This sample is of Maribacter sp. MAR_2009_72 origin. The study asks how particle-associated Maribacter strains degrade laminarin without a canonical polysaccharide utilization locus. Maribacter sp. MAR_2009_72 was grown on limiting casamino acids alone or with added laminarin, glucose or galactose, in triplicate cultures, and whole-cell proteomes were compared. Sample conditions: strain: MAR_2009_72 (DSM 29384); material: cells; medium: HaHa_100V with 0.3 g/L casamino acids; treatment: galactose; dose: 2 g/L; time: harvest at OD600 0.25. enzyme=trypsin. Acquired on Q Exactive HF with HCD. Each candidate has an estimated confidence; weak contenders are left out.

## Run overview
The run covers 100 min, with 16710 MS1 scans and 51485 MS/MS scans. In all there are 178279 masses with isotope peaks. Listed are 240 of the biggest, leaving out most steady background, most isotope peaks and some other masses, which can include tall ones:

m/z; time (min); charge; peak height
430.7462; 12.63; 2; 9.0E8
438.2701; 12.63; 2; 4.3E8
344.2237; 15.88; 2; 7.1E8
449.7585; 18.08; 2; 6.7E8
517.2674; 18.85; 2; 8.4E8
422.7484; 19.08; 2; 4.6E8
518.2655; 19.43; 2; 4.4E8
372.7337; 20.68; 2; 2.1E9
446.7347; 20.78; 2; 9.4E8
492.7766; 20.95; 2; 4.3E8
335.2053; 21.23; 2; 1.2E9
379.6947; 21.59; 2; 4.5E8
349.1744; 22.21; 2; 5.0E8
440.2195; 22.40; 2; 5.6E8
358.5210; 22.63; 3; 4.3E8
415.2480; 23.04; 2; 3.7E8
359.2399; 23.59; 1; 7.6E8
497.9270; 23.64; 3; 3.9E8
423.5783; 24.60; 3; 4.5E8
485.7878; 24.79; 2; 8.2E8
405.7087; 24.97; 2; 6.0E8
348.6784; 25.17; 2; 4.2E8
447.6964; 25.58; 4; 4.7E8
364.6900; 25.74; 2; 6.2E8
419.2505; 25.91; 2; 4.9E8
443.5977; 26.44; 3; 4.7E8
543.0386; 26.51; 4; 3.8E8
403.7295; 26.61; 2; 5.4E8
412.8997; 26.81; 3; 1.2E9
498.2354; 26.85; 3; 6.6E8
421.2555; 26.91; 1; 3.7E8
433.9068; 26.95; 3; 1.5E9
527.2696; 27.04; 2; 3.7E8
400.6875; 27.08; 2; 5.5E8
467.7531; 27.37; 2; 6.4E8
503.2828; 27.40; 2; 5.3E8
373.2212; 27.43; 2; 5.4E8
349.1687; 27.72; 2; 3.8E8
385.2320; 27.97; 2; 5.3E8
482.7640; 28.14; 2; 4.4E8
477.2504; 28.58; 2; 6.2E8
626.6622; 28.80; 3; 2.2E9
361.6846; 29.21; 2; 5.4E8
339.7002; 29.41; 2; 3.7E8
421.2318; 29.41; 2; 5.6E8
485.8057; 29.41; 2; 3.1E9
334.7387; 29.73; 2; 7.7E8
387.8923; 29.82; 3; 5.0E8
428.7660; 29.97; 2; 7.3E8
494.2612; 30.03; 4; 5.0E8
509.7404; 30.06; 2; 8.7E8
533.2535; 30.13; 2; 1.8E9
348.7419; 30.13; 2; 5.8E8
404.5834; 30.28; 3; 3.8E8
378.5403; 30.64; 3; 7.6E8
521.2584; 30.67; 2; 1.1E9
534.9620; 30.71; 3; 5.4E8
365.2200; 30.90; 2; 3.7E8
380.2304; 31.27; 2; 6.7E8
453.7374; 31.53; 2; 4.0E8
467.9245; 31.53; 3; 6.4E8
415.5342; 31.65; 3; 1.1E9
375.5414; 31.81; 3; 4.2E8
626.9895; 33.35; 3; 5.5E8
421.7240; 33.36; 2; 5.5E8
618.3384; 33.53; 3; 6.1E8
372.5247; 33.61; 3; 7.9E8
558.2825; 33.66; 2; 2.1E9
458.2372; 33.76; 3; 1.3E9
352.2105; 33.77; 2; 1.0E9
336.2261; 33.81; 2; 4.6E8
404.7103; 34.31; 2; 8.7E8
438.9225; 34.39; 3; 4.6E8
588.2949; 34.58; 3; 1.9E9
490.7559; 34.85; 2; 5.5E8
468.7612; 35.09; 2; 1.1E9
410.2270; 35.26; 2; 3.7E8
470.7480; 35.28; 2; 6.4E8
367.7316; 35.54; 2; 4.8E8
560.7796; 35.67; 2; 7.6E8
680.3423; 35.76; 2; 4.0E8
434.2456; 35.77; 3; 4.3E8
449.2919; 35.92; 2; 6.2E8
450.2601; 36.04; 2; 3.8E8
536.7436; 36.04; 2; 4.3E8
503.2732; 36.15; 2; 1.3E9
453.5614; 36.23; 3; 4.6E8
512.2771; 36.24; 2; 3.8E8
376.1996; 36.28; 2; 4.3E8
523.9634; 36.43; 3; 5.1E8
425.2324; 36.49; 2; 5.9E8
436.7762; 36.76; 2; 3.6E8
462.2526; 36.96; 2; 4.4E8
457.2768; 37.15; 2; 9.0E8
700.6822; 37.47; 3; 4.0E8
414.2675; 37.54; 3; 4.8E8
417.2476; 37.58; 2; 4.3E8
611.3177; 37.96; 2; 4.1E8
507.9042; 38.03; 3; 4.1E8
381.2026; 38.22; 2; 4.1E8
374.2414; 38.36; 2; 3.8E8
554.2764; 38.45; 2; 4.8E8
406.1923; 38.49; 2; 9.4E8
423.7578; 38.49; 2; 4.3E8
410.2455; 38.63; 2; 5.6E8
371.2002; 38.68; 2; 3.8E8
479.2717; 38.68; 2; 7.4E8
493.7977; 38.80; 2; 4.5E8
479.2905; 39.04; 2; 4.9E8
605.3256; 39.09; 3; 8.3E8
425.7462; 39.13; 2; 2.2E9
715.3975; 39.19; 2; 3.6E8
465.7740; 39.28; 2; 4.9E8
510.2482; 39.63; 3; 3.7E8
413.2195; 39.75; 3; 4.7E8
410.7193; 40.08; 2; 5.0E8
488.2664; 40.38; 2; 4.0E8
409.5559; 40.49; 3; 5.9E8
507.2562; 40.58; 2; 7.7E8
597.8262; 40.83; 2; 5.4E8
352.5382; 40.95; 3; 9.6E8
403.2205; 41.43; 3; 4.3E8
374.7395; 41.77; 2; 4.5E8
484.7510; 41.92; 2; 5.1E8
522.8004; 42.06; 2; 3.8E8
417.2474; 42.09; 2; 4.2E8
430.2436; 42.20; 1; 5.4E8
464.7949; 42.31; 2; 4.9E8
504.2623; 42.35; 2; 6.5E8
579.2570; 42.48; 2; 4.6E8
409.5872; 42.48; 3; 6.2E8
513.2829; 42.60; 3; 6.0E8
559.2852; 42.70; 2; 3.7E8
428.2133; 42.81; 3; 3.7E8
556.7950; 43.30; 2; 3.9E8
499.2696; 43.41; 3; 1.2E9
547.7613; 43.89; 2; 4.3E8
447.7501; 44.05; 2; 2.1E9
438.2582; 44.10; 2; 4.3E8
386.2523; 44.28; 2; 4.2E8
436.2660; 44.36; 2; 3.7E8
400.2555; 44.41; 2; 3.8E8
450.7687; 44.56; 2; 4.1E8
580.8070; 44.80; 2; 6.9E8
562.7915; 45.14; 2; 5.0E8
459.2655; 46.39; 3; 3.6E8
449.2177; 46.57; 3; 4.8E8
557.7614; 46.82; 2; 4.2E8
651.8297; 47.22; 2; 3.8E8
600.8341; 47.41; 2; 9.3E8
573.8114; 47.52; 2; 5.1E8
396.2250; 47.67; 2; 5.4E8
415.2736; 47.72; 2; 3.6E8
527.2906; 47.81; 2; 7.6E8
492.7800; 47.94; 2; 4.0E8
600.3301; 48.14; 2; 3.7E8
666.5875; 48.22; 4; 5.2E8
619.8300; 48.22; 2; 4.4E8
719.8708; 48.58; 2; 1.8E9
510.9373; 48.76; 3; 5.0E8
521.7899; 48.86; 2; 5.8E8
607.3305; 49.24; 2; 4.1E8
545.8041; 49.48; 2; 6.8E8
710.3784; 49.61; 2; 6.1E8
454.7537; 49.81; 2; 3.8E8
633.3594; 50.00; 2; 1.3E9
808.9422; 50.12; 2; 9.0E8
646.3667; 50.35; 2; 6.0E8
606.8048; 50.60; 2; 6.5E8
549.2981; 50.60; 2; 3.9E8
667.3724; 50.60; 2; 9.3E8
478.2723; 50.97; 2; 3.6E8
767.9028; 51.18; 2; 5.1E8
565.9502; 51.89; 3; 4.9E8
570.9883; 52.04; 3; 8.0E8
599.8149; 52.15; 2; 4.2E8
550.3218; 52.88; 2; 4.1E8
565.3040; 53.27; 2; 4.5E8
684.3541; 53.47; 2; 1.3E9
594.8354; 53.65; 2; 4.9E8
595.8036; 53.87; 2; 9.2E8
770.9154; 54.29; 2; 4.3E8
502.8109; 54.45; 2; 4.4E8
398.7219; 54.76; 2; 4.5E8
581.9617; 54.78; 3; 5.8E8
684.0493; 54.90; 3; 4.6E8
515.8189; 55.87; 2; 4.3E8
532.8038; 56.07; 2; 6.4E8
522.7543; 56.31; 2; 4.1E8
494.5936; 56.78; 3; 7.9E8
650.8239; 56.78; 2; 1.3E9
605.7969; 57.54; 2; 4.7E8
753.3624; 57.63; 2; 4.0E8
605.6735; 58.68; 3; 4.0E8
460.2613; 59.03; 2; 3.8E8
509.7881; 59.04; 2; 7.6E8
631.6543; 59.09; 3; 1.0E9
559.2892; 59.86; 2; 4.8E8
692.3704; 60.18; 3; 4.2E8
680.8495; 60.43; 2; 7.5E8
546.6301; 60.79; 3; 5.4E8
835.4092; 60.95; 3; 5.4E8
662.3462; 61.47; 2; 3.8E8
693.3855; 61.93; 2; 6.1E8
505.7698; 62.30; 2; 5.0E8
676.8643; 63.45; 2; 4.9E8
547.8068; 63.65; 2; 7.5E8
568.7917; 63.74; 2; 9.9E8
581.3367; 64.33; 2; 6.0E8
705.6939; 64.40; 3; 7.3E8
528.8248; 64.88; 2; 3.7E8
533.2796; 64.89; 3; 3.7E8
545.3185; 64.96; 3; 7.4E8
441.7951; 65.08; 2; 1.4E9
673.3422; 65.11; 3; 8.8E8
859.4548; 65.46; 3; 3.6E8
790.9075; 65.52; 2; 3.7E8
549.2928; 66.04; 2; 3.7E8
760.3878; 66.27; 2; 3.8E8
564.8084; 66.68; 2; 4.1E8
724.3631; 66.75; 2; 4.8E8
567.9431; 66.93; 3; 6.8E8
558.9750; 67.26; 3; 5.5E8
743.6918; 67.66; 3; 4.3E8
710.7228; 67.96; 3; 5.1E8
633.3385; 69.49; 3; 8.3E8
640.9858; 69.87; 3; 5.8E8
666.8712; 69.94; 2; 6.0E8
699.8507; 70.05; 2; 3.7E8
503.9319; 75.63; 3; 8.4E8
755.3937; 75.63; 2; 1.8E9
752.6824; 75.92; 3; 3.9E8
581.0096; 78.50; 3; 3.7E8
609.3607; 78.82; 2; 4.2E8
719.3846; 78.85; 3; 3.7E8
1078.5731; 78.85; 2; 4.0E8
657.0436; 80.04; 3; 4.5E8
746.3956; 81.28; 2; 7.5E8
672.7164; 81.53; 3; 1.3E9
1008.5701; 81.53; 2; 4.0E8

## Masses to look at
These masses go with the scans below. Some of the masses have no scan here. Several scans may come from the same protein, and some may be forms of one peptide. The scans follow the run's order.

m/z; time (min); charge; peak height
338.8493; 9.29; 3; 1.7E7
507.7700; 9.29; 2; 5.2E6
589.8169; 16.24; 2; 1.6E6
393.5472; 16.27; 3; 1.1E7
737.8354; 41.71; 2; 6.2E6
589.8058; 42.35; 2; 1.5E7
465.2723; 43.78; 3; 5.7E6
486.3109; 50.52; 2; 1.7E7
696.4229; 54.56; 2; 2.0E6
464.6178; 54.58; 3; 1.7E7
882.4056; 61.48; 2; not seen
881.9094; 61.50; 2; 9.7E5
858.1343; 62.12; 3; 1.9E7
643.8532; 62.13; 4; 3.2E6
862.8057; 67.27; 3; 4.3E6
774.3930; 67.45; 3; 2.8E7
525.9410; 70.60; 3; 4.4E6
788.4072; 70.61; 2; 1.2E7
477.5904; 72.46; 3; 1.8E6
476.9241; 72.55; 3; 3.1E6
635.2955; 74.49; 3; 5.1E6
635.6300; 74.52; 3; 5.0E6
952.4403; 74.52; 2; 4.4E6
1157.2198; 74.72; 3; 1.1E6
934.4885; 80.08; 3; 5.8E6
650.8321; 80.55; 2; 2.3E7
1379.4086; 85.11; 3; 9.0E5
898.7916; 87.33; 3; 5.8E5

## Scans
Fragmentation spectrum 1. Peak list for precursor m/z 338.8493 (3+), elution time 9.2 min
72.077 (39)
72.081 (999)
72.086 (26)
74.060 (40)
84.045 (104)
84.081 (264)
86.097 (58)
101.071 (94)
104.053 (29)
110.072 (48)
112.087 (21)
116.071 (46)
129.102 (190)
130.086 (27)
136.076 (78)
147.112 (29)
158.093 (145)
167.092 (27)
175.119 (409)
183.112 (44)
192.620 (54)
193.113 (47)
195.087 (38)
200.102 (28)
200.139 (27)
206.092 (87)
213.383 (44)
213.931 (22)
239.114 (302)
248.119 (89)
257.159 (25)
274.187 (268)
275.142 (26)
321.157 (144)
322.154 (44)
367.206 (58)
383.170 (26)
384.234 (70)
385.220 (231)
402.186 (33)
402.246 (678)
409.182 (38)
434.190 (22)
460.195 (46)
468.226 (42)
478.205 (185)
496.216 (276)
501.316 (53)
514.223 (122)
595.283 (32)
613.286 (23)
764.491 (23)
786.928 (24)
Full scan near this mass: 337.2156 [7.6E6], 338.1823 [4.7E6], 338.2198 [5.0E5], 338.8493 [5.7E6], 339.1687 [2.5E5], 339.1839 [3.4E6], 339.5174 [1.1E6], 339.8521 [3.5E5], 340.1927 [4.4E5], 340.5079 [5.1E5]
Call: THTSSVQVR
Confidence: confident
From: Phenylalanine--tRNA ligase alpha subunit (pheS, A0A223V4M7, Maribacter cobaltidurans)
Annotation: 72.081 immonium V, 74.060 a1+, 84.045 immonium Q-NH3, 101.071 immonium Q, 110.072 immonium H, 112.087 immonium R-NH3, 158.093 y1-NH3+, 175.119 y1+, 193.113 y3-NH3++, 239.114 b2+, 257.159 y2-NH3+, 274.187 y2+, 322.154 b3-H2O+, 384.234 y3-H2O+, 385.220 y3-NH3+, 402.246 y3+, 409.182 b4-H2O+, 496.216 b5-H2O+, 501.316 y4+, 514.223 b5+, 595.283 b6-H2O+

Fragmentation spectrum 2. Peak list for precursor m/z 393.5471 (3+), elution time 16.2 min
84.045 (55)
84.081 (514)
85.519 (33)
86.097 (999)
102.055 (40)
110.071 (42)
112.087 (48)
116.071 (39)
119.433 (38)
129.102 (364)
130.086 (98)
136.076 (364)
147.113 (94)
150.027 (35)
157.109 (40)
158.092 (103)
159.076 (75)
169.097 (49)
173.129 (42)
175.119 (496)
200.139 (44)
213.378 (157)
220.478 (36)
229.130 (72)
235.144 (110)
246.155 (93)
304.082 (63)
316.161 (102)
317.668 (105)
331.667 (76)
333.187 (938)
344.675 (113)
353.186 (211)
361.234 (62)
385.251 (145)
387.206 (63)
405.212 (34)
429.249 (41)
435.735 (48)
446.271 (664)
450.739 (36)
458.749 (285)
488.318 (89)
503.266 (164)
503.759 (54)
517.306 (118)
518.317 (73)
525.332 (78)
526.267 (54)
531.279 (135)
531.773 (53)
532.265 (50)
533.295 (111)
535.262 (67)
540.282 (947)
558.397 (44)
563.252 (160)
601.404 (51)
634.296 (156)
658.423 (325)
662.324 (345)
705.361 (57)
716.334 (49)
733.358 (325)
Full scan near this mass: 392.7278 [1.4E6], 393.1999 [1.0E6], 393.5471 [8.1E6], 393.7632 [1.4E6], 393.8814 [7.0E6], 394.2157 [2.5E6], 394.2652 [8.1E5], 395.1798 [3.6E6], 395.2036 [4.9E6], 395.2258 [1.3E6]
Call: VYRNEAISAR
Confidence: confident
From: Phenylalanine--tRNA ligase alpha subunit (pheS, A0A223V4M7, Maribacter cobaltidurans)
Annotation: 84.045 immonium E-H2O, 86.097 immonium L/I, 102.055 immonium E, 112.087 immonium R-NH3, 136.076 immonium Y, 157.109 y1-H2O+, 158.092 y1-NH3+, 159.076 int SA, 175.119 y1+, 229.130 y2-NH3+, 235.144 a2+, 246.155 y2+, 316.161 y3-NH3+, 331.667 b5++, 333.187 y3+, 429.249 y4-NH3+, 446.271 y4+, 458.749 y8++, 517.306 y5+, 531.279 y9-H2O++, 531.773 y9-NH3++, 540.282 y9++, 563.252 int YRNE, 662.324 b5+, 716.334 b6-NH3+, 733.358 b6+

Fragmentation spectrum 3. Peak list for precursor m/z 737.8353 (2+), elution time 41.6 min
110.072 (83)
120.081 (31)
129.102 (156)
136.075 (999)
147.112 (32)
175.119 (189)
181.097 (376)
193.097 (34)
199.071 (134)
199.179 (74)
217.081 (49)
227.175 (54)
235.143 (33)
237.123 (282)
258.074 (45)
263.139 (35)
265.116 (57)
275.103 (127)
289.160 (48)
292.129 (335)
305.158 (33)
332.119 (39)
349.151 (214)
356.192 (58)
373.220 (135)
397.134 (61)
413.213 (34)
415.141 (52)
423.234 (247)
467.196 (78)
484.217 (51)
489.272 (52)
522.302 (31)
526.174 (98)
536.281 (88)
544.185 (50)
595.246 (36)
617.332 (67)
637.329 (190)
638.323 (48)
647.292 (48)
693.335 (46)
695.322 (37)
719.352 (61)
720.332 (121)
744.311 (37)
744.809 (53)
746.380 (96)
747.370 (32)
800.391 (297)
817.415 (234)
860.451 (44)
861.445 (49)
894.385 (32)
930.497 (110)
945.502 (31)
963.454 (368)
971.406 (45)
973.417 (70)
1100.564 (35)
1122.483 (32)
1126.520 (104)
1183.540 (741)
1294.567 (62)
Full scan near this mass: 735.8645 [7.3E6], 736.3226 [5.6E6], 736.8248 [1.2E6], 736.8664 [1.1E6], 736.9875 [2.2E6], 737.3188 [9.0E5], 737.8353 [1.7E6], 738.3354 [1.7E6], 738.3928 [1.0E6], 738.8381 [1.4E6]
Call: YQGYYYTYPTR
Confidence: confident
Annotation: 136.075 immonium Y, 175.119 y1+, 237.123 int YT-CO, 265.116 int YT, 275.103 b2-NH3+, 292.129 b2+, 349.151 b3+, 356.192 y3-NH3+, 373.220 y3+, 536.281 y4+, 637.329 y5+, 647.292 y10-H2O++, 800.391 y6+, 963.454 y7+, 1126.520 y8+, 1183.540 y9+, 1294.567 y10-NH3+

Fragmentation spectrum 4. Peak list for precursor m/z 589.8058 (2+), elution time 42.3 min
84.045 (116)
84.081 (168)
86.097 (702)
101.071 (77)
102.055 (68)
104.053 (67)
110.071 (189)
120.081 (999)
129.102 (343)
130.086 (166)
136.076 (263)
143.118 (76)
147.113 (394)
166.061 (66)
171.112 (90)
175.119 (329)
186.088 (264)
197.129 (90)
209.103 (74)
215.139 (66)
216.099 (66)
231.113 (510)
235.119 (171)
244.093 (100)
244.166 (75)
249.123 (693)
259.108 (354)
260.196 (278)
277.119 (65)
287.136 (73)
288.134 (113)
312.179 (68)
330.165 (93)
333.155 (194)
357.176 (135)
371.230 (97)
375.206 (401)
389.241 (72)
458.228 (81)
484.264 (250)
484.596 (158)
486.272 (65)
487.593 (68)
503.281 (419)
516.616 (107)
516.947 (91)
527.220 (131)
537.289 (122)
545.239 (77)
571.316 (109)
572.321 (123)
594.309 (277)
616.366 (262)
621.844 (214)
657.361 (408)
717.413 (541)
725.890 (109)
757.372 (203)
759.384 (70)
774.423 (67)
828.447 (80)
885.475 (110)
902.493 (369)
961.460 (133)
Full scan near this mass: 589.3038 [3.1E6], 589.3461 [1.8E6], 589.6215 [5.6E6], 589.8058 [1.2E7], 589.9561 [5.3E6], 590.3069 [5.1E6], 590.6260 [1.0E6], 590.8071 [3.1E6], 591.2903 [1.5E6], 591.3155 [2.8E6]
Call: EFGQTINELK
Confidence: confident
From: Phenylalanine--tRNA ligase alpha subunit (pheS, A0A223V4M7, Maribacter cobaltidurans) (or a close relative)
Annotation: 84.045 immonium E-H2O, 84.081 immonium K-NH3, 86.097 immonium L/I, 101.071 immonium Q, 102.055 a1+, 120.081 immonium F, 129.102 y1-H2O+, 130.086 y1-NH3+, 147.113 y1+, 186.088 int GQ, 197.129 int TI-H2O, 215.139 int TI, 216.099 int NE-CO, 244.093 int NE, 249.123 a2+, 259.108 b2-H2O+, 260.196 y2+, 277.119 b2+, 287.136 int GQT, 333.155 int FGQ, 357.176 int INE, 371.230 y3-H2O+, 389.241 y3+, 503.281 y4+, 545.239 b5-H2O+, 616.366 y5+, 717.413 y6+, 828.447 y7-NH3+, 902.493 y8+

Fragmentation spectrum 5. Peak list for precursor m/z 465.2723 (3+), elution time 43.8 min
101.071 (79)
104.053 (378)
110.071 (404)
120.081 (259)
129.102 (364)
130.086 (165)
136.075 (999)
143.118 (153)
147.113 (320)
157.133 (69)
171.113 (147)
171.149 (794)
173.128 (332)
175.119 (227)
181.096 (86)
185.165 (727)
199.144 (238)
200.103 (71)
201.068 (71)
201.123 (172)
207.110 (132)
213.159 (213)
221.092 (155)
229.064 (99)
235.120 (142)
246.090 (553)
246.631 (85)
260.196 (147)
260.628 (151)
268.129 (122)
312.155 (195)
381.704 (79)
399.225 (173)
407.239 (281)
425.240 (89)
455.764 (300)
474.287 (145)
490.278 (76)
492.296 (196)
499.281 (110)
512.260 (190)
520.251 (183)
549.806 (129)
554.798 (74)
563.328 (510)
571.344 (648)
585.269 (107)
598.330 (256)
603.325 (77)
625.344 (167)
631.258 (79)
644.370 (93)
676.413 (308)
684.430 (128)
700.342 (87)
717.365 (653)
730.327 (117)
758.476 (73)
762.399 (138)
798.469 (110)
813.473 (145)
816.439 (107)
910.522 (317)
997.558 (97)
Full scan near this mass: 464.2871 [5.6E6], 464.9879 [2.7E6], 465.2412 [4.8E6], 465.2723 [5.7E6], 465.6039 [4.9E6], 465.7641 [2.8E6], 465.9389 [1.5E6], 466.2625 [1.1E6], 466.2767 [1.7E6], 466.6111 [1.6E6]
Call: VVPTSPHIAGFLR
Confidence: confident
From: N-acetyltransferase domain-containing protein (SAMN05192545_1052, A0ABY0U8K4, Maribacter dokdonensis)
Annotation: 110.071 immonium H, 120.081 immonium F, 171.149 a2+, 175.119 y1+, 199.144 b2+, 399.225 y11+++, 407.239 y7++, 455.764 y8++, 490.278 y9-H2O++, 492.296 y4+, 499.281 y9++, 520.251 int PTSPH, 549.806 y10++, 563.328 y5+, 598.330 y11++, 676.413 y6+, 813.473 y7+, 910.522 y8+, 997.558 y9+

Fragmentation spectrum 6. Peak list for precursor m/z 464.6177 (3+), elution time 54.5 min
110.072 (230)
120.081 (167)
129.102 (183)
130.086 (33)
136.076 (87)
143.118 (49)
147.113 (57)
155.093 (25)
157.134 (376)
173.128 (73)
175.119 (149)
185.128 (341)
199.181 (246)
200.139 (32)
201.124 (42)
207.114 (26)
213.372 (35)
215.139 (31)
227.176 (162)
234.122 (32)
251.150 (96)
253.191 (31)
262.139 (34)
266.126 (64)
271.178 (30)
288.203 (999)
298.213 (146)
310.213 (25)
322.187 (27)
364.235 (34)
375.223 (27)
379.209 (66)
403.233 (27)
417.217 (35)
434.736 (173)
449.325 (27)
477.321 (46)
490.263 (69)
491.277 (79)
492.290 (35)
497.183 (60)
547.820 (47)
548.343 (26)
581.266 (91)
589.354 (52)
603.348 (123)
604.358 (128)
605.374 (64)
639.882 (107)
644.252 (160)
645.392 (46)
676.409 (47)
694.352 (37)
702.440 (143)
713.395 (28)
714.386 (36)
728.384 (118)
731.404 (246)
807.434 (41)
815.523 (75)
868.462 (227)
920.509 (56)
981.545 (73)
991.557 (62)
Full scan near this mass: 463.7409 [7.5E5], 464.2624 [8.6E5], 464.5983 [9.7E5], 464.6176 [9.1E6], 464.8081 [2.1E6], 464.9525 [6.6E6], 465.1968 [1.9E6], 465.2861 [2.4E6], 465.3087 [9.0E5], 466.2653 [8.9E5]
Call: IALLLHQISDIR
Confidence: confident
From: Phenylalanine--tRNA ligase alpha subunit (pheS, A0A223V4M7, Maribacter cobaltidurans)
Annotation: 110.072 immonium H, 157.134 a2+, 173.128 int IS-CO, 175.119 y1+, 185.128 b2+, 199.181 int LL-CO, 201.124 int IS, 227.176 int LL, 251.150 int LH, 266.126 int HQ, 271.178 y2-NH3+, 288.203 y2+, 298.213 b3+, 364.235 int LLH, 379.209 int LHQ, 403.233 y3+, 434.736 y7++, 477.321 int LLLH, 490.263 y4+, 491.277 y8++, 492.290 int LLHQ, 547.820 y9++, 603.348 y5+, 604.358 y10++, 639.882 y11++, 713.395 y6-H2O+, 714.386 y6-NH3+, 731.404 y6+, 868.462 y7+, 981.545 y8+

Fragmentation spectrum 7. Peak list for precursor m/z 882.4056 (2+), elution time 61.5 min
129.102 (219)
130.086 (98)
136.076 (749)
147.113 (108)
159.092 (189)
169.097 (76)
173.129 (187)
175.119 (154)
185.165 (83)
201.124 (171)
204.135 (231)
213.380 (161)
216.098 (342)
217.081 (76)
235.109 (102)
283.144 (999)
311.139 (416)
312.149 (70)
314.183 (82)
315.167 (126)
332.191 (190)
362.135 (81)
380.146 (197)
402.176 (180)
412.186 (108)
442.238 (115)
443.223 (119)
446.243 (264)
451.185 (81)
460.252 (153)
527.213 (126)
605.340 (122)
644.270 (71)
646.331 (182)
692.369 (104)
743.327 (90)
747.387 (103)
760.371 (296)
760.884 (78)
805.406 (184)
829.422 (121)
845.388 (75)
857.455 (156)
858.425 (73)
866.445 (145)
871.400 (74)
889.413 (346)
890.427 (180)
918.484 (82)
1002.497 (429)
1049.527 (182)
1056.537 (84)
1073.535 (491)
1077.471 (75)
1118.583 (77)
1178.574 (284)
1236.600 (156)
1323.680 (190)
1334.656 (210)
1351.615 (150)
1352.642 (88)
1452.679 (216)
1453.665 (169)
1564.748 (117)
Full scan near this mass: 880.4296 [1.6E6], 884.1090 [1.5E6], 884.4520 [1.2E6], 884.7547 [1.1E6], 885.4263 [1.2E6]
Call: FYTDYALENWQQGK at M+1
Confidence: confident
Annotation: 129.102 y1-H2O+, 130.086 y1-NH3+, 136.076 immonium Y, 147.113 y1+, 159.092 immonium W, 204.135 y2+, 217.081 int TD, 235.109 int YA, 283.144 a2+, 311.139 b2+, 314.183 y3-H2O+, 315.167 y3-NH3+, 332.191 y3+, 362.135 int YTD-H2O, 380.146 int YTD, 412.186 b3+, 442.238 y4-H2O+, 443.223 y4-NH3+, 460.252 y4+, 527.213 b4+, 646.331 y5+, 760.371 y6+, 871.400 y7-H2O+, 889.413 y7+, 1002.497 y8+, 1073.535 y9+, 1236.600 y10+, 1351.615 y11+, 1452.679 y12+

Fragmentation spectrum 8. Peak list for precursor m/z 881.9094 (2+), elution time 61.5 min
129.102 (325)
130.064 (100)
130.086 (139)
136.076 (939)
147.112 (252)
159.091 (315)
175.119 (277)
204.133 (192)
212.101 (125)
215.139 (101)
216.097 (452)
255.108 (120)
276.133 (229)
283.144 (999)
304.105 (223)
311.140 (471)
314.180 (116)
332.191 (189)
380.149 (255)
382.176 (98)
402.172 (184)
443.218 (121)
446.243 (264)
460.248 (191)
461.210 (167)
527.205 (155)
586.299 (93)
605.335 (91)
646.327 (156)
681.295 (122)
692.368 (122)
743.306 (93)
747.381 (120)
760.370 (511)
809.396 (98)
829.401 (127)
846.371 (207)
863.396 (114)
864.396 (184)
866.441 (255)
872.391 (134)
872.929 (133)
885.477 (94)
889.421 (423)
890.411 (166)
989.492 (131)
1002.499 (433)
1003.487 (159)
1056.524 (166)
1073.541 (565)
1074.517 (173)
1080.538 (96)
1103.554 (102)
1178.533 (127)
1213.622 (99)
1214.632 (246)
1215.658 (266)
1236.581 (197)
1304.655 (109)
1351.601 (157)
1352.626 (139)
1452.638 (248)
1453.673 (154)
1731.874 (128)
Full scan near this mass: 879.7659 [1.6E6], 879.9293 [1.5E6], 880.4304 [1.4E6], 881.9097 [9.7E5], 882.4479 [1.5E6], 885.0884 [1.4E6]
Call: FYTDYALENWQQGK
Confidence: confident
Annotation: 129.102 y1-H2O+, 130.086 y1-NH3+, 136.076 immonium Y, 147.112 y1+, 159.091 immonium W, 204.133 y2+, 283.144 a2+, 311.140 b2+, 314.180 y3-H2O+, 332.191 y3+, 443.218 y4-NH3+, 460.248 y4+, 527.205 b4+, 646.327 y5+, 743.306 b6-H2O+, 760.370 y6+, 872.391 y7-NH3+, 889.421 y7+, 1002.499 y8+, 1056.524 y9-NH3+, 1073.541 y9+, 1236.581 y10+, 1351.601 y11+, 1452.638 y12+
Likely interfering peptide: SQWVGLDGAPTTQTFNIHSPIGYR (3+), giving 175.119 y1+, 216.097 b2+, 402.172 b3+, 605.335 y5+, 692.368 y6+, 1731.874 y15+

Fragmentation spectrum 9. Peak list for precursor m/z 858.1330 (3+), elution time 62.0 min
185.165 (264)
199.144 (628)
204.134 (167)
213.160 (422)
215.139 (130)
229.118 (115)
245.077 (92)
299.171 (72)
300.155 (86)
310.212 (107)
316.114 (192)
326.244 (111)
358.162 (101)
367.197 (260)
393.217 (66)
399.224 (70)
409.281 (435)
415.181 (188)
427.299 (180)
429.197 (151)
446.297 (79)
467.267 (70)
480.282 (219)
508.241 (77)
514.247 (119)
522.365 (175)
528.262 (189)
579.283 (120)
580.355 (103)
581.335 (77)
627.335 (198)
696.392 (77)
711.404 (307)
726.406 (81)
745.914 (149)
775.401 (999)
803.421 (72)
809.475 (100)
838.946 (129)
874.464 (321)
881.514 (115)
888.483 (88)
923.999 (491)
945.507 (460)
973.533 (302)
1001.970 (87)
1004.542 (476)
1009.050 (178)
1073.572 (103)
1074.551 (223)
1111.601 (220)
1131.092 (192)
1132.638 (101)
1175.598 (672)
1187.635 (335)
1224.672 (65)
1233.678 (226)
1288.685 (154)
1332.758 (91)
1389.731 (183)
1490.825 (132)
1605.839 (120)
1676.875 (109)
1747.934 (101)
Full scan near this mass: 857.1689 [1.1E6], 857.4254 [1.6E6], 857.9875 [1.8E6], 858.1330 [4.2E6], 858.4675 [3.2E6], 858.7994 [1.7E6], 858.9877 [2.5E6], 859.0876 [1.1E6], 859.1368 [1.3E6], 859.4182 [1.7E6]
Call: VVLDEAVVAADGTVTKPENAILYGK
Confidence: confident
From: Large-conductance mechanosensitive channel (mscL, A0A1H4KQP4, Maribacter dokdonensis)
Annotation: 199.144 b2+, 204.134 y2+, 229.118 int LD, 245.077 int DE, 299.171 int NAI, 300.155 int EAV, 316.114 int DEA, 358.162 int LDE, 367.197 y3+, 399.224 int EAVV, 415.181 int DEAV, 429.197 int LDEA, 480.282 y4+, 627.335 b6+, 726.406 b7+, 745.914 y14++, 803.421 y15++, 838.946 y16++, 874.464 y17++, 923.999 y18++, 973.533 y19++, 1004.542 y9+, 1009.050 y20++, 1073.572 y21++, 1131.092 y22++, 1132.638 y10+, 1187.635 y23++, 1233.678 y11+, 1332.758 y12+, 1490.825 y14+, 1605.839 y15+, 1676.875 y16+, 1747.934 y17+
Likely interfering peptide: VIITITEGIPVADM(+15.99)VK (2+), giving 213.160 b2+, 326.244 b3+, 393.217 y3+, 508.241 y4+, 579.283 y5+, 775.401 y7+, 888.483 y8+, 945.507 y9+, 1074.551 y10+, 1175.598 y11+, 1288.685 y12+, 1389.731 y13+

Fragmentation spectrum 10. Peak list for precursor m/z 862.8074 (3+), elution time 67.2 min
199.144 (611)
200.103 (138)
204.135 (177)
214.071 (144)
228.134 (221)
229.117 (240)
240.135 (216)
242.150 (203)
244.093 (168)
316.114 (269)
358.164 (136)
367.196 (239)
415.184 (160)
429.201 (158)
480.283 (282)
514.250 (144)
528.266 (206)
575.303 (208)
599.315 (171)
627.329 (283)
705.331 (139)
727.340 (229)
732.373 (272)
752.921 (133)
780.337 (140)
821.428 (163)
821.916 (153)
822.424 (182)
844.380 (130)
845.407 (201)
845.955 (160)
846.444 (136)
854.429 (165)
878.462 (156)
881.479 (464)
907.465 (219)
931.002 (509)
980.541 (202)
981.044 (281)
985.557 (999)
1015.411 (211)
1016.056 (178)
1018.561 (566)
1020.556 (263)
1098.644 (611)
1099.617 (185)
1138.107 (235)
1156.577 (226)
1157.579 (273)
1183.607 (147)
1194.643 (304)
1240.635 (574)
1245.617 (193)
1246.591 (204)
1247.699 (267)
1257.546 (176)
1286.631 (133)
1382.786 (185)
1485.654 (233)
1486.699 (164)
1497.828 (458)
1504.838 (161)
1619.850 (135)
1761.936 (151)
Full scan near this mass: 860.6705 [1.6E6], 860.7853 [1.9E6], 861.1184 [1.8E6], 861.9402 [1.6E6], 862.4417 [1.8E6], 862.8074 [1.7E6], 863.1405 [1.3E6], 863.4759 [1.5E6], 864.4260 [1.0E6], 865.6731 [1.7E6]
Compared with scan 9, this peptide measures about 14.02 Da heavier. Shared peaks include that scan's b2+, b6+, y2+, y3+ and y4+. Moved by the same mass, divided by the ion's charge: scan 9's y9+ to 1018.561, y11+ to 1247.699, y14+ to 1504.838, y14++ to 752.921, y15+ to 1619.850.
Call: VVLDEAVVAADGTVTKPE(+14.02)NAILYGK
Confidence: probable
From: Large-conductance mechanosensitive channel (mscL, A0A1H4KQP4, Maribacter dokdonensis)
Annotation: 199.144 b2+, 204.135 y2+, 242.150 int VAA, 244.093 int ADG, 316.114 int DEA, 358.164 int LDE, 367.196 y3+, 415.184 int DEAV, 429.201 int LDEA, 480.283 y4+, 627.329 b6+, 752.921 y14++, 845.955 y16++, 881.479 y17++, 931.002 y18++, 980.541 y19++, 981.044 y19++ iso1, 1016.056 y20++, 1018.561 y9+, 1138.107 y22++, 1183.607 b23-NH3++, 1194.643 y23++, 1240.635 b13+, 1247.699 y11+, 1504.838 y14+, 1619.850 y15+, 1761.936 y17+

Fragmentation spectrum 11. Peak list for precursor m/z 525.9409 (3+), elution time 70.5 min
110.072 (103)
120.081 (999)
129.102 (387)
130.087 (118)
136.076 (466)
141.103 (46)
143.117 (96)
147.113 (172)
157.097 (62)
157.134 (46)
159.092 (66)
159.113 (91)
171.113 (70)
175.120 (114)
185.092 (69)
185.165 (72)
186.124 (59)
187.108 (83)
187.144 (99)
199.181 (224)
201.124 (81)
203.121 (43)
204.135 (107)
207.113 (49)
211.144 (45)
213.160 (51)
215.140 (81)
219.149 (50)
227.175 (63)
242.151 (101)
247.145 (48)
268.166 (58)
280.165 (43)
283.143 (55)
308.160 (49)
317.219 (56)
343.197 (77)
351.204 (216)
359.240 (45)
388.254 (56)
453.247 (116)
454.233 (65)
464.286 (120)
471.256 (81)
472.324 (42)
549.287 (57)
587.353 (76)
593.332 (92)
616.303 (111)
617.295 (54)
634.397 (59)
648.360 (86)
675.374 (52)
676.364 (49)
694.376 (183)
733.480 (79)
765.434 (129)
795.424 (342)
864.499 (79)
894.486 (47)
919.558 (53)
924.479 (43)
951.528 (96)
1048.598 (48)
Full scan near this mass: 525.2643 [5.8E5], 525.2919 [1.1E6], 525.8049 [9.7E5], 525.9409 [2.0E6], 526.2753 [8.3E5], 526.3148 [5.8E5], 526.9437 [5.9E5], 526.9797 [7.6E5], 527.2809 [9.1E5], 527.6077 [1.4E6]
Call: QTLQYFTTELFGK
Confidence: confident
From: Phenylalanine--tRNA ligase alpha subunit (pheS, A0A223V4M7, Maribacter cobaltidurans)
Annotation: 120.081 immonium F, 129.102 y1-H2O+, 130.087 y1-NH3+, 136.076 immonium Y, 147.113 y1+, 186.124 y2-H2O+, 187.108 y2-NH3+, 187.144 int TL-CO, 204.135 y2+, 215.140 int TL, 242.151 int LQ, 343.197 b3+, 351.204 y3+, 453.247 b4-H2O+, 454.233 b4-NH3+, 464.286 y4+, 471.256 b4+, 593.332 y5+, 616.303 b5-H2O+, 617.295 b5-NH3+, 676.364 y6-H2O+, 694.376 y6+, 795.424 y7+, 924.479 y8-H2O+

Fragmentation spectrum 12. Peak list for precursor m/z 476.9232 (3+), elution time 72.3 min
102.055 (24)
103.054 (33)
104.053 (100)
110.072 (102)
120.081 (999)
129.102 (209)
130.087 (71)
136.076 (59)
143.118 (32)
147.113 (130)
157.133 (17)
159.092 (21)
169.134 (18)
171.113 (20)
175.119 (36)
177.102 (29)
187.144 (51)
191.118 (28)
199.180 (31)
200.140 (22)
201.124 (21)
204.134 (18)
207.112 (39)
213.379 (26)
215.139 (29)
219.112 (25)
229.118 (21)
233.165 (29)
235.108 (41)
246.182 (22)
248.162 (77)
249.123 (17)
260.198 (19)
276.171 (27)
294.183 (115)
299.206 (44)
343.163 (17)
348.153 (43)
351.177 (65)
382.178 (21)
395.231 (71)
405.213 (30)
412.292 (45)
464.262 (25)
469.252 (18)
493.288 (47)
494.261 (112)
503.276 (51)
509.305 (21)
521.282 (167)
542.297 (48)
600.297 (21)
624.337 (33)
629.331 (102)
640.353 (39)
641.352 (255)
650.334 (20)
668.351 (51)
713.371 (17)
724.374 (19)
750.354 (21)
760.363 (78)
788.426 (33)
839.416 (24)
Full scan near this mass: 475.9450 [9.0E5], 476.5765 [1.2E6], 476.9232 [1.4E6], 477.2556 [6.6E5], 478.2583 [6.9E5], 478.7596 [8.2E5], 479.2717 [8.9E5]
Call: KGILNDFFAEFK
Confidence: confident
From: Phenylalanine--tRNA ligase alpha subunit (pheS, A0A223V4M7, Maribacter cobaltidurans)
Annotation: 102.055 immonium E, 120.081 immonium F, 129.102 y1-H2O+, 130.087 y1-NH3+, 143.118 int GI-CO, 147.113 y1+, 171.113 int GI, 191.118 int FA-CO, 219.112 int FA, 276.171 y2-H2O+, 294.183 y2+, 299.206 b3+, 343.163 int LND, 348.153 int FAE, 405.213 y3-H2O+, 412.292 b4+, 494.261 y4+, 509.305 b5-NH3+, 624.337 b6-NH3+, 641.352 b6+, 788.426 b7+

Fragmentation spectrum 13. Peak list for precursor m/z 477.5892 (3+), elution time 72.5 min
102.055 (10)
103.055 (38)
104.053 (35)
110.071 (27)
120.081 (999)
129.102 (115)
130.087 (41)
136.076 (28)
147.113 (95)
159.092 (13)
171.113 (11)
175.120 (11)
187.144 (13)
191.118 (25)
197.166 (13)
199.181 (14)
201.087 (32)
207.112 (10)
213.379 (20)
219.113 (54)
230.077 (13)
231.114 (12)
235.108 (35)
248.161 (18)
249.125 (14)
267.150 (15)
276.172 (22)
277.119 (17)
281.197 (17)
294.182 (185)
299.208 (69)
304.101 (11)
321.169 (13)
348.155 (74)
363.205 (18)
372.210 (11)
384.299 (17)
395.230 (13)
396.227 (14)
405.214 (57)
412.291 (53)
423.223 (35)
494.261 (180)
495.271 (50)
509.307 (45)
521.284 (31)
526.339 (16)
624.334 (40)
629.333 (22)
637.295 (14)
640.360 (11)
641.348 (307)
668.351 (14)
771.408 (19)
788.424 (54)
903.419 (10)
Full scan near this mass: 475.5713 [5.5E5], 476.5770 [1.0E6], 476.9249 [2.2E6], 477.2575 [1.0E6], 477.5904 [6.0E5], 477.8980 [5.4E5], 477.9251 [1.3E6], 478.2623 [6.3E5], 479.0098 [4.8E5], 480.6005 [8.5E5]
Call: KGILNDFFAEFK at M+2
Confidence: confident
From: Phenylalanine--tRNA ligase alpha subunit (pheS, A0A223V4M7, Maribacter cobaltidurans)
Annotation: 102.055 immonium E, 120.081 immonium F, 129.102 y1-H2O+, 130.087 y1-NH3+, 147.113 y1+, 171.113 int GI, 191.118 int FA-CO, 201.087 int AE, 219.113 int FA, 230.077 int ND, 249.125 int EF-CO, 276.172 y2-H2O+, 277.119 int EF, 281.197 b3-H2O+, 294.182 y2+, 299.208 b3+, 321.169 y5++, 348.155 int FAE, 384.299 a4+, 405.214 y3-H2O+, 412.291 b4+, 423.223 y3+, 494.261 y4+, 509.307 b5-NH3+, 526.339 b5+, 624.334 b6-NH3+, 771.408 b7-NH3+, 788.424 b7+, 903.419 y7+

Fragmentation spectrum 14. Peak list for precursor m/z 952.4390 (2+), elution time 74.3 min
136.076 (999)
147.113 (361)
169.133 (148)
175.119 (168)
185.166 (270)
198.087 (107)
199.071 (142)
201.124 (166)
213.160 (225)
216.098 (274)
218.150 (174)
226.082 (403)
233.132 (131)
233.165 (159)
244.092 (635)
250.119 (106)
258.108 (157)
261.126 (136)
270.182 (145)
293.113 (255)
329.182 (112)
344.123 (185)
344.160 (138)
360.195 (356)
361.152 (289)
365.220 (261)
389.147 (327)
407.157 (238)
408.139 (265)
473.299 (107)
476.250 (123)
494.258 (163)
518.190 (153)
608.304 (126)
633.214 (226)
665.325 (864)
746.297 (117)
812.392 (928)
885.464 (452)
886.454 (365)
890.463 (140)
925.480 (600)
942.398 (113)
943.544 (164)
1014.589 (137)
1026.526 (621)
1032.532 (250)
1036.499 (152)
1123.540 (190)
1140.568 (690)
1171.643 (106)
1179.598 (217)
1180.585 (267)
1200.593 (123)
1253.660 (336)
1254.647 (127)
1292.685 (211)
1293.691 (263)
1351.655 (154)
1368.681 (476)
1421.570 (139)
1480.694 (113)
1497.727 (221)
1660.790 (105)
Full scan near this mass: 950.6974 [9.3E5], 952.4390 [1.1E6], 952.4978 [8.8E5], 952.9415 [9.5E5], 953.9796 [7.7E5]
Call: ENYEDLNTLFGNEFAK
Confidence: confident
Annotation: 136.076 immonium Y, 147.113 y1+, 201.124 y2-NH3+, 216.098 a2+, 218.150 y2+, 226.082 b2-H2O+, 244.092 b2+, 293.113 int YE, 329.182 int LNT, 365.220 y3+, 389.147 b3-H2O+, 407.157 b3+, 408.139 int YED, 476.250 y4-H2O+, 494.258 y4+, 518.190 b4-H2O+, 608.304 y5+, 633.214 b5-H2O+, 665.325 y6+, 746.297 b6-H2O+, 812.392 y7+, 925.480 y8+, 1026.526 y9+, 1123.540 y10-NH3+, 1140.568 y10+, 1253.660 y11+, 1351.655 y12-NH3+, 1368.681 y12+, 1480.694 y13-NH3+, 1497.727 y13+, 1660.790 y14+

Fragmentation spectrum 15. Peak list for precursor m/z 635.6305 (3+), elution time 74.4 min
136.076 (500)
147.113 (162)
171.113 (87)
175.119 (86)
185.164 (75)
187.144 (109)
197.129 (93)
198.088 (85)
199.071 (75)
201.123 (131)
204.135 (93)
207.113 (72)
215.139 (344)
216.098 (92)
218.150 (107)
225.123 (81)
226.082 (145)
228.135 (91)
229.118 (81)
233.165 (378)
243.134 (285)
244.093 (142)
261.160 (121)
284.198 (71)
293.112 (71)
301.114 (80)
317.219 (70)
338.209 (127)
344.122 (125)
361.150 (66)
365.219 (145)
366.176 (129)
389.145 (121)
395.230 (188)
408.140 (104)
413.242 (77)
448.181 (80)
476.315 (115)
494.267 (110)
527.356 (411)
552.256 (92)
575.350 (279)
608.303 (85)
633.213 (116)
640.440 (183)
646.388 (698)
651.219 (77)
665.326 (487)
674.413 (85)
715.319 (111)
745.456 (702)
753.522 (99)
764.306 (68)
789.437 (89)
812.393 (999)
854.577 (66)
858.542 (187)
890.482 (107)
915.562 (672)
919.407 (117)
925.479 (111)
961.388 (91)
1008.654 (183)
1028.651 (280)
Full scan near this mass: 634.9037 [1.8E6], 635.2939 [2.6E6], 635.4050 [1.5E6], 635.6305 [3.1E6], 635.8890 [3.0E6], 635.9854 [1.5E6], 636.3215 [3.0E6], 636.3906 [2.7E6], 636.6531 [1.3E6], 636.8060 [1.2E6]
Call: ENYEDLNTLFGNEFAK at M+1
Confidence: confident
Annotation: 136.076 immonium Y, 147.113 y1+, 201.123 y2-NH3+, 216.098 a2+, 218.150 y2+, 226.082 b2-H2O+, 244.093 b2+, 301.114 int GNE, 365.219 y3+, 389.145 b3-H2O+, 408.140 int YED, 448.181 int FGNE, 494.267 y4+, 608.303 y5+, 633.213 b5-H2O+, 665.326 y6+, 764.306 b6+, 812.393 y7+, 925.479 y8+, 961.388 b8-H2O+

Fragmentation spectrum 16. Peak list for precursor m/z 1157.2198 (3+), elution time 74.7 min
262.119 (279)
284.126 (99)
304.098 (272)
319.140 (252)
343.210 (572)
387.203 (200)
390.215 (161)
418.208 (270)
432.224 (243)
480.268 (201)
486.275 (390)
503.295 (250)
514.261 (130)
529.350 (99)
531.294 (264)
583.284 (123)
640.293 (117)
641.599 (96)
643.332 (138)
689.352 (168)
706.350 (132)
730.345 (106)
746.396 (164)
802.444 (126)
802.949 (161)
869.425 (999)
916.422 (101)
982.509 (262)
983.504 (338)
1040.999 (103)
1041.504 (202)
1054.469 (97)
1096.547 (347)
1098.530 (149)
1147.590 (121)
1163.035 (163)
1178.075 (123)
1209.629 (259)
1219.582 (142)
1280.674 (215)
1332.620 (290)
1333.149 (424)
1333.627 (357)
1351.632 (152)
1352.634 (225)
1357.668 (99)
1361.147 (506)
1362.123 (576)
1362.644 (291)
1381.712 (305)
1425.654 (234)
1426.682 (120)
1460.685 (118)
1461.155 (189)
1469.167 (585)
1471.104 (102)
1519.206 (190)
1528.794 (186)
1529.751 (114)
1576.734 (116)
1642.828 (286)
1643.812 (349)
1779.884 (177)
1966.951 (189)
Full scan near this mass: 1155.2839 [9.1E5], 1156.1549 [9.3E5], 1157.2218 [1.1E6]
Call: IGFNVSEGPEIEDDWHNFTALNLPEYHPAR at M+2
Confidence: confident
From: Phenylalanine--tRNA ligase alpha subunit (pheS, A0A223V4M7, Maribacter cobaltidurans)
Annotation: 262.119 int FN, 284.126 int EGP, 319.140 int GFN, 343.210 y3+, 418.208 int GFNV, 432.224 b4+, 480.268 y4+, 503.295 a5+, 514.261 b5-NH3+, 531.294 b5+, 643.332 y5+, 730.345 b7-NH3+, 869.425 y7+, 982.509 y8+, 983.504 y16++, 1040.999 y17++, 1041.504 y17++ iso1, 1096.547 y9+, 1098.530 y18++, 1163.035 y19++, 1209.629 y10+, 1219.582 y20++, 1280.674 y11+, 1332.620 y22++, 1352.634 y23-NH3++, 1361.147 y23++, 1381.712 y12+, 1425.654 y24++, 1460.685 y25-NH3++, 1469.167 y25++, 1528.794 y13+, 1642.828 y14+, 1779.884 y15+

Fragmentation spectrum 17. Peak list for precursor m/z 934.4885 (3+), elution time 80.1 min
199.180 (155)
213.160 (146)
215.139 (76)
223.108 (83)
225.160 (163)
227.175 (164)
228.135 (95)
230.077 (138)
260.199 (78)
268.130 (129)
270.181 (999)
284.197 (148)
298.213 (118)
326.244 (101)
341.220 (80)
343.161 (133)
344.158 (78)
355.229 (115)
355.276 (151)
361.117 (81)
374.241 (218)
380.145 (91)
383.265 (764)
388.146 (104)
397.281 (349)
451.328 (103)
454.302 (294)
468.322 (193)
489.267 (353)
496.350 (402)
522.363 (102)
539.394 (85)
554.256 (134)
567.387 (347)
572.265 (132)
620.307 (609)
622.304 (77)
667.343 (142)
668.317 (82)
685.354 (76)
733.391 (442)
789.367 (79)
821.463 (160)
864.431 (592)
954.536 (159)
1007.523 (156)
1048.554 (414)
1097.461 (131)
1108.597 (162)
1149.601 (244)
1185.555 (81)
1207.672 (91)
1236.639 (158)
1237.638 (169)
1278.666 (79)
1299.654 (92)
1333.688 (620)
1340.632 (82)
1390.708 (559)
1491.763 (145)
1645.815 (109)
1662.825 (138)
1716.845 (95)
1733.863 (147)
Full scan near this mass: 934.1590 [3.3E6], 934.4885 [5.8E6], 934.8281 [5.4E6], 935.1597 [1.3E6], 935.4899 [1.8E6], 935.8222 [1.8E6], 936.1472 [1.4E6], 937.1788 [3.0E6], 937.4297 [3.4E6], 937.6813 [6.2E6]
Call: AVVLLAGTNDIAGNTGPSTIAMIMDNIK at M+1
Confidence: probable
Annotation: 199.180 int LL-CO, 213.160 int VL, 215.139 int TI, 227.175 int LL, 228.135 int NI, 230.077 int ND, 260.199 y2+, 270.181 b3+, 298.213 int LLA, 326.244 int VLL, 343.161 int NDI, 344.158 int AGTN, 361.117 int MDN, 374.241 y3+, 383.265 b4+, 388.146 int GTND, 397.281 int VLLA, 489.267 y4+, 496.350 b5+, 539.394 a6+, 567.387 b6+, 620.307 y5+, 667.343 y12++, 733.391 y6+, 864.431 y7+, 954.536 b10+, 1048.554 y9+, 1149.601 y10+, 1236.639 y11+, 1237.638 y11+ iso1, 1333.688 y12+, 1390.708 y13+, 1491.763 y14+, 1662.825 y16+, 1716.845 y17-NH3+, 1733.863 y17+

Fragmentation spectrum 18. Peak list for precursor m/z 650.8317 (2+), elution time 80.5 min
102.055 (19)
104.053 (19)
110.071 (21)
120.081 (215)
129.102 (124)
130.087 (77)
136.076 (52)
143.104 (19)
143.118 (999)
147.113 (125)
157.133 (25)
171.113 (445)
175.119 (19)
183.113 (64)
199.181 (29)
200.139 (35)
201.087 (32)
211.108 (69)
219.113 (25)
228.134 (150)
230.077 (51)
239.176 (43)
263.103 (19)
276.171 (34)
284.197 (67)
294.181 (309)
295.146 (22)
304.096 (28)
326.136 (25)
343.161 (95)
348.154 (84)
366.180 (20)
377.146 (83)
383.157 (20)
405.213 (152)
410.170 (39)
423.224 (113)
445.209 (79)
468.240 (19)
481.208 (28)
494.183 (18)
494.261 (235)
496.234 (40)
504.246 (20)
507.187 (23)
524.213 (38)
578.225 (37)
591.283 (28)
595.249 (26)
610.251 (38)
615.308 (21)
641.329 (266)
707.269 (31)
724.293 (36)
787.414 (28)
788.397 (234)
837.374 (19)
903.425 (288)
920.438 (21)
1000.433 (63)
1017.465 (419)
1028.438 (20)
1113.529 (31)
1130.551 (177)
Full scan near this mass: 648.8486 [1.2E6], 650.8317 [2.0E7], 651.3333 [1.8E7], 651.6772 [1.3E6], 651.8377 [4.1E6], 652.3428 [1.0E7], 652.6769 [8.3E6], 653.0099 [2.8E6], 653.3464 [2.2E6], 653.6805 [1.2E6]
Relative to scan 12, this peptide measures about 128.10 Da lighter. Shared peaks include that scan's y1+, y2+ and y4+. Moved by the same mass: scan 12's b3+ to 171.113 (b2+ here), b4+ to 284.197 (b3+ here).
Call: GILNDFFAEFK
Confidence: confident
From: Phenylalanine--tRNA ligase alpha subunit (pheS, A0A223V4M7, Maribacter cobaltidurans)
Annotation: 102.055 immonium E, 120.081 immonium F, 129.102 y1-H2O+, 130.087 y1-NH3+, 143.118 a2+, 147.113 y1+, 171.113 b2+, 200.139 int LN-CO, 201.087 int AE, 219.113 int FA, 228.134 int LN, 230.077 int ND, 263.103 int DF, 276.171 y2-H2O+, 284.197 b3+, 294.181 y2+, 295.146 int FF, 343.161 int LND, 348.154 int FAE, 366.180 int FFA, 377.146 int NDF, 405.213 y3-H2O+, 410.170 int DFF, 423.224 y3+, 481.208 int DFFA, 494.261 y4+, 524.213 int NDFF, 641.329 y5+, 788.397 y6+, 903.425 y7+, 1000.433 y8-NH3+, 1017.465 y8+, 1113.529 y9-NH3+, 1130.551 y9+

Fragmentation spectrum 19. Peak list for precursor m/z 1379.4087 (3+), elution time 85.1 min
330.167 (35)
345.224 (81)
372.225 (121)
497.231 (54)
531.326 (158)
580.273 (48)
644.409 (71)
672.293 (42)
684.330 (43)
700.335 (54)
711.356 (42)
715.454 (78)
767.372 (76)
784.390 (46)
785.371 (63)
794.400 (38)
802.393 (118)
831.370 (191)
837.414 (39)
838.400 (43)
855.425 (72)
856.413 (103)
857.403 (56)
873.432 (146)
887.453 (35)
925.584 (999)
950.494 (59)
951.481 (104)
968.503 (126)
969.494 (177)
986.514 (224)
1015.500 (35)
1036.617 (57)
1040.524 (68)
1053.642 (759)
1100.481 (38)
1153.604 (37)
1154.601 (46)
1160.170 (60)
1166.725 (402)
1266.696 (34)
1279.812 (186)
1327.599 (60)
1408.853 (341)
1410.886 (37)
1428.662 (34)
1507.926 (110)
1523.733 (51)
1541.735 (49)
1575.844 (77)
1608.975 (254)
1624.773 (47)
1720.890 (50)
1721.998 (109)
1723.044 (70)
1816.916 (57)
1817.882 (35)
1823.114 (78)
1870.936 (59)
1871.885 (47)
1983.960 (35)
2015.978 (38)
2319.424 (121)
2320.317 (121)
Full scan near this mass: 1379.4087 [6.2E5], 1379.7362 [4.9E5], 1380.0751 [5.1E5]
Call: unassigned

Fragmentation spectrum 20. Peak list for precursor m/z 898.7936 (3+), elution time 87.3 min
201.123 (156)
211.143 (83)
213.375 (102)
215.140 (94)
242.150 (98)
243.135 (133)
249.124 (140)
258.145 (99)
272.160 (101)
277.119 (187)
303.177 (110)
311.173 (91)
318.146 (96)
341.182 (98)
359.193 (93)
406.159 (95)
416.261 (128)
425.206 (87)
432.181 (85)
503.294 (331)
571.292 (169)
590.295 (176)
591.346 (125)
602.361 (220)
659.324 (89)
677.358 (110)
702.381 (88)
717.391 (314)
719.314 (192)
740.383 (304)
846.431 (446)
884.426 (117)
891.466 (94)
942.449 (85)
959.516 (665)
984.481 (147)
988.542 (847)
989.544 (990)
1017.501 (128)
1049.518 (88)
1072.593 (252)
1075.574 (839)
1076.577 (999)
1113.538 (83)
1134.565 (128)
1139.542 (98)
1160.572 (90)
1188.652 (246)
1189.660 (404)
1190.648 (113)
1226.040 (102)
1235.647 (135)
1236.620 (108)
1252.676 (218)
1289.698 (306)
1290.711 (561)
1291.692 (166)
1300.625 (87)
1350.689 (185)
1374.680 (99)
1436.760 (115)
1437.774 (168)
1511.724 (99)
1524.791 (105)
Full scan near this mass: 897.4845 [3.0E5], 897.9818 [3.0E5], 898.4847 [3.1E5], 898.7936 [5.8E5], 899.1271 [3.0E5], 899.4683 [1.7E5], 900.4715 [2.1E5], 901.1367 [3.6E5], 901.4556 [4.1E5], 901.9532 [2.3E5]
Call: FEEALEPLETALDYIIEDVSLQR at M+1
Confidence: confident
Annotation: 249.124 a2+, 277.119 b2+, 303.177 y2+, 359.193 y6++, 406.159 b3+, 416.261 y3+, 503.294 y4+, 602.361 y5+, 717.391 y6+, 719.314 b6+, 846.431 y7+, 959.516 y8+, 1072.593 y9+, 1235.647 y10+, 1350.689 y11+

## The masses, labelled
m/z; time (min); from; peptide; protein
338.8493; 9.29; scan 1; THTSSVQVR; pheS
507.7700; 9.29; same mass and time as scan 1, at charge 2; THTSSVQVR; pheS
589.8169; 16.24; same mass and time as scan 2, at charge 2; VYRNEAISAR; pheS
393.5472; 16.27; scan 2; VYRNEAISAR; pheS
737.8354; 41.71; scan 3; YQGYYYTYPTR; -
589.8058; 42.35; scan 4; EFGQTINELK; pheS (or a close relative)
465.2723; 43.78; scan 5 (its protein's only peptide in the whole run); VVPTSPHIAGFLR; N-acetyltransferase domain-containing protein (A0ABY0U8K4) (rests on one peptide)
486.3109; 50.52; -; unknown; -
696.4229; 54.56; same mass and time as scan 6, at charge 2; IALLLHQISDIR; pheS
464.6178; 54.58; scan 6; IALLLHQISDIR; pheS
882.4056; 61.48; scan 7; FYTDYALENWQQGK at M+1; -
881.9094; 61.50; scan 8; FYTDYALENWQQGK; -
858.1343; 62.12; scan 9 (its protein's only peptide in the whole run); VVLDEAVVAADGTVTKPENAILYGK; mscL (rests on one peptide)
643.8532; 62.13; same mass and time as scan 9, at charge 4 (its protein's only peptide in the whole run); VVLDEAVVAADGTVTKPENAILYGK; mscL (rests on one peptide)
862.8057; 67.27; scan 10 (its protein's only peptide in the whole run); VVLDEAVVAADGTVTKPE(+14.02)NAILYGK; mscL (rests on one peptide)
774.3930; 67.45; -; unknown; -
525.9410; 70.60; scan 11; QTLQYFTTELFGK; pheS
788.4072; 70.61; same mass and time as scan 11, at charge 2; QTLQYFTTELFGK; pheS
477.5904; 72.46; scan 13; KGILNDFFAEFK at M+2; pheS
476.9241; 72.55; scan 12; KGILNDFFAEFK; pheS
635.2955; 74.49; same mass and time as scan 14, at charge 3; ENYEDLNTLFGNEFAK; -
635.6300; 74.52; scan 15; ENYEDLNTLFGNEFAK at M+1; -
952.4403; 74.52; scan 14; ENYEDLNTLFGNEFAK; -
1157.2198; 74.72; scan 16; IGFNVSEGPEIEDDWHNFTALNLPEYHPAR at M+2; pheS
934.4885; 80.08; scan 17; AVVLLAGTNDIAGNTGPSTIAMIMDNIK at M+1; -
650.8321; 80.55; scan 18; GILNDFFAEFK; pheS
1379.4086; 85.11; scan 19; unknown; -
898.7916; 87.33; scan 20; FEEALEPLETALDYIIEDVSLQR at M+1; -

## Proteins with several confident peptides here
- Scans 1, 2, 4, 6, 11, 12, 13, 16 and 18: 8 peptides of Phenylalanine--tRNA ligase alpha subunit (pheS, A0A223V4M7, Maribacter cobaltidurans). These scans cover residues 34-45, 54-63, 119-148, 166-174, 191-200, 224-236 and 311-322 of its 339 residues. 1 of the peptides could also come from a close relative.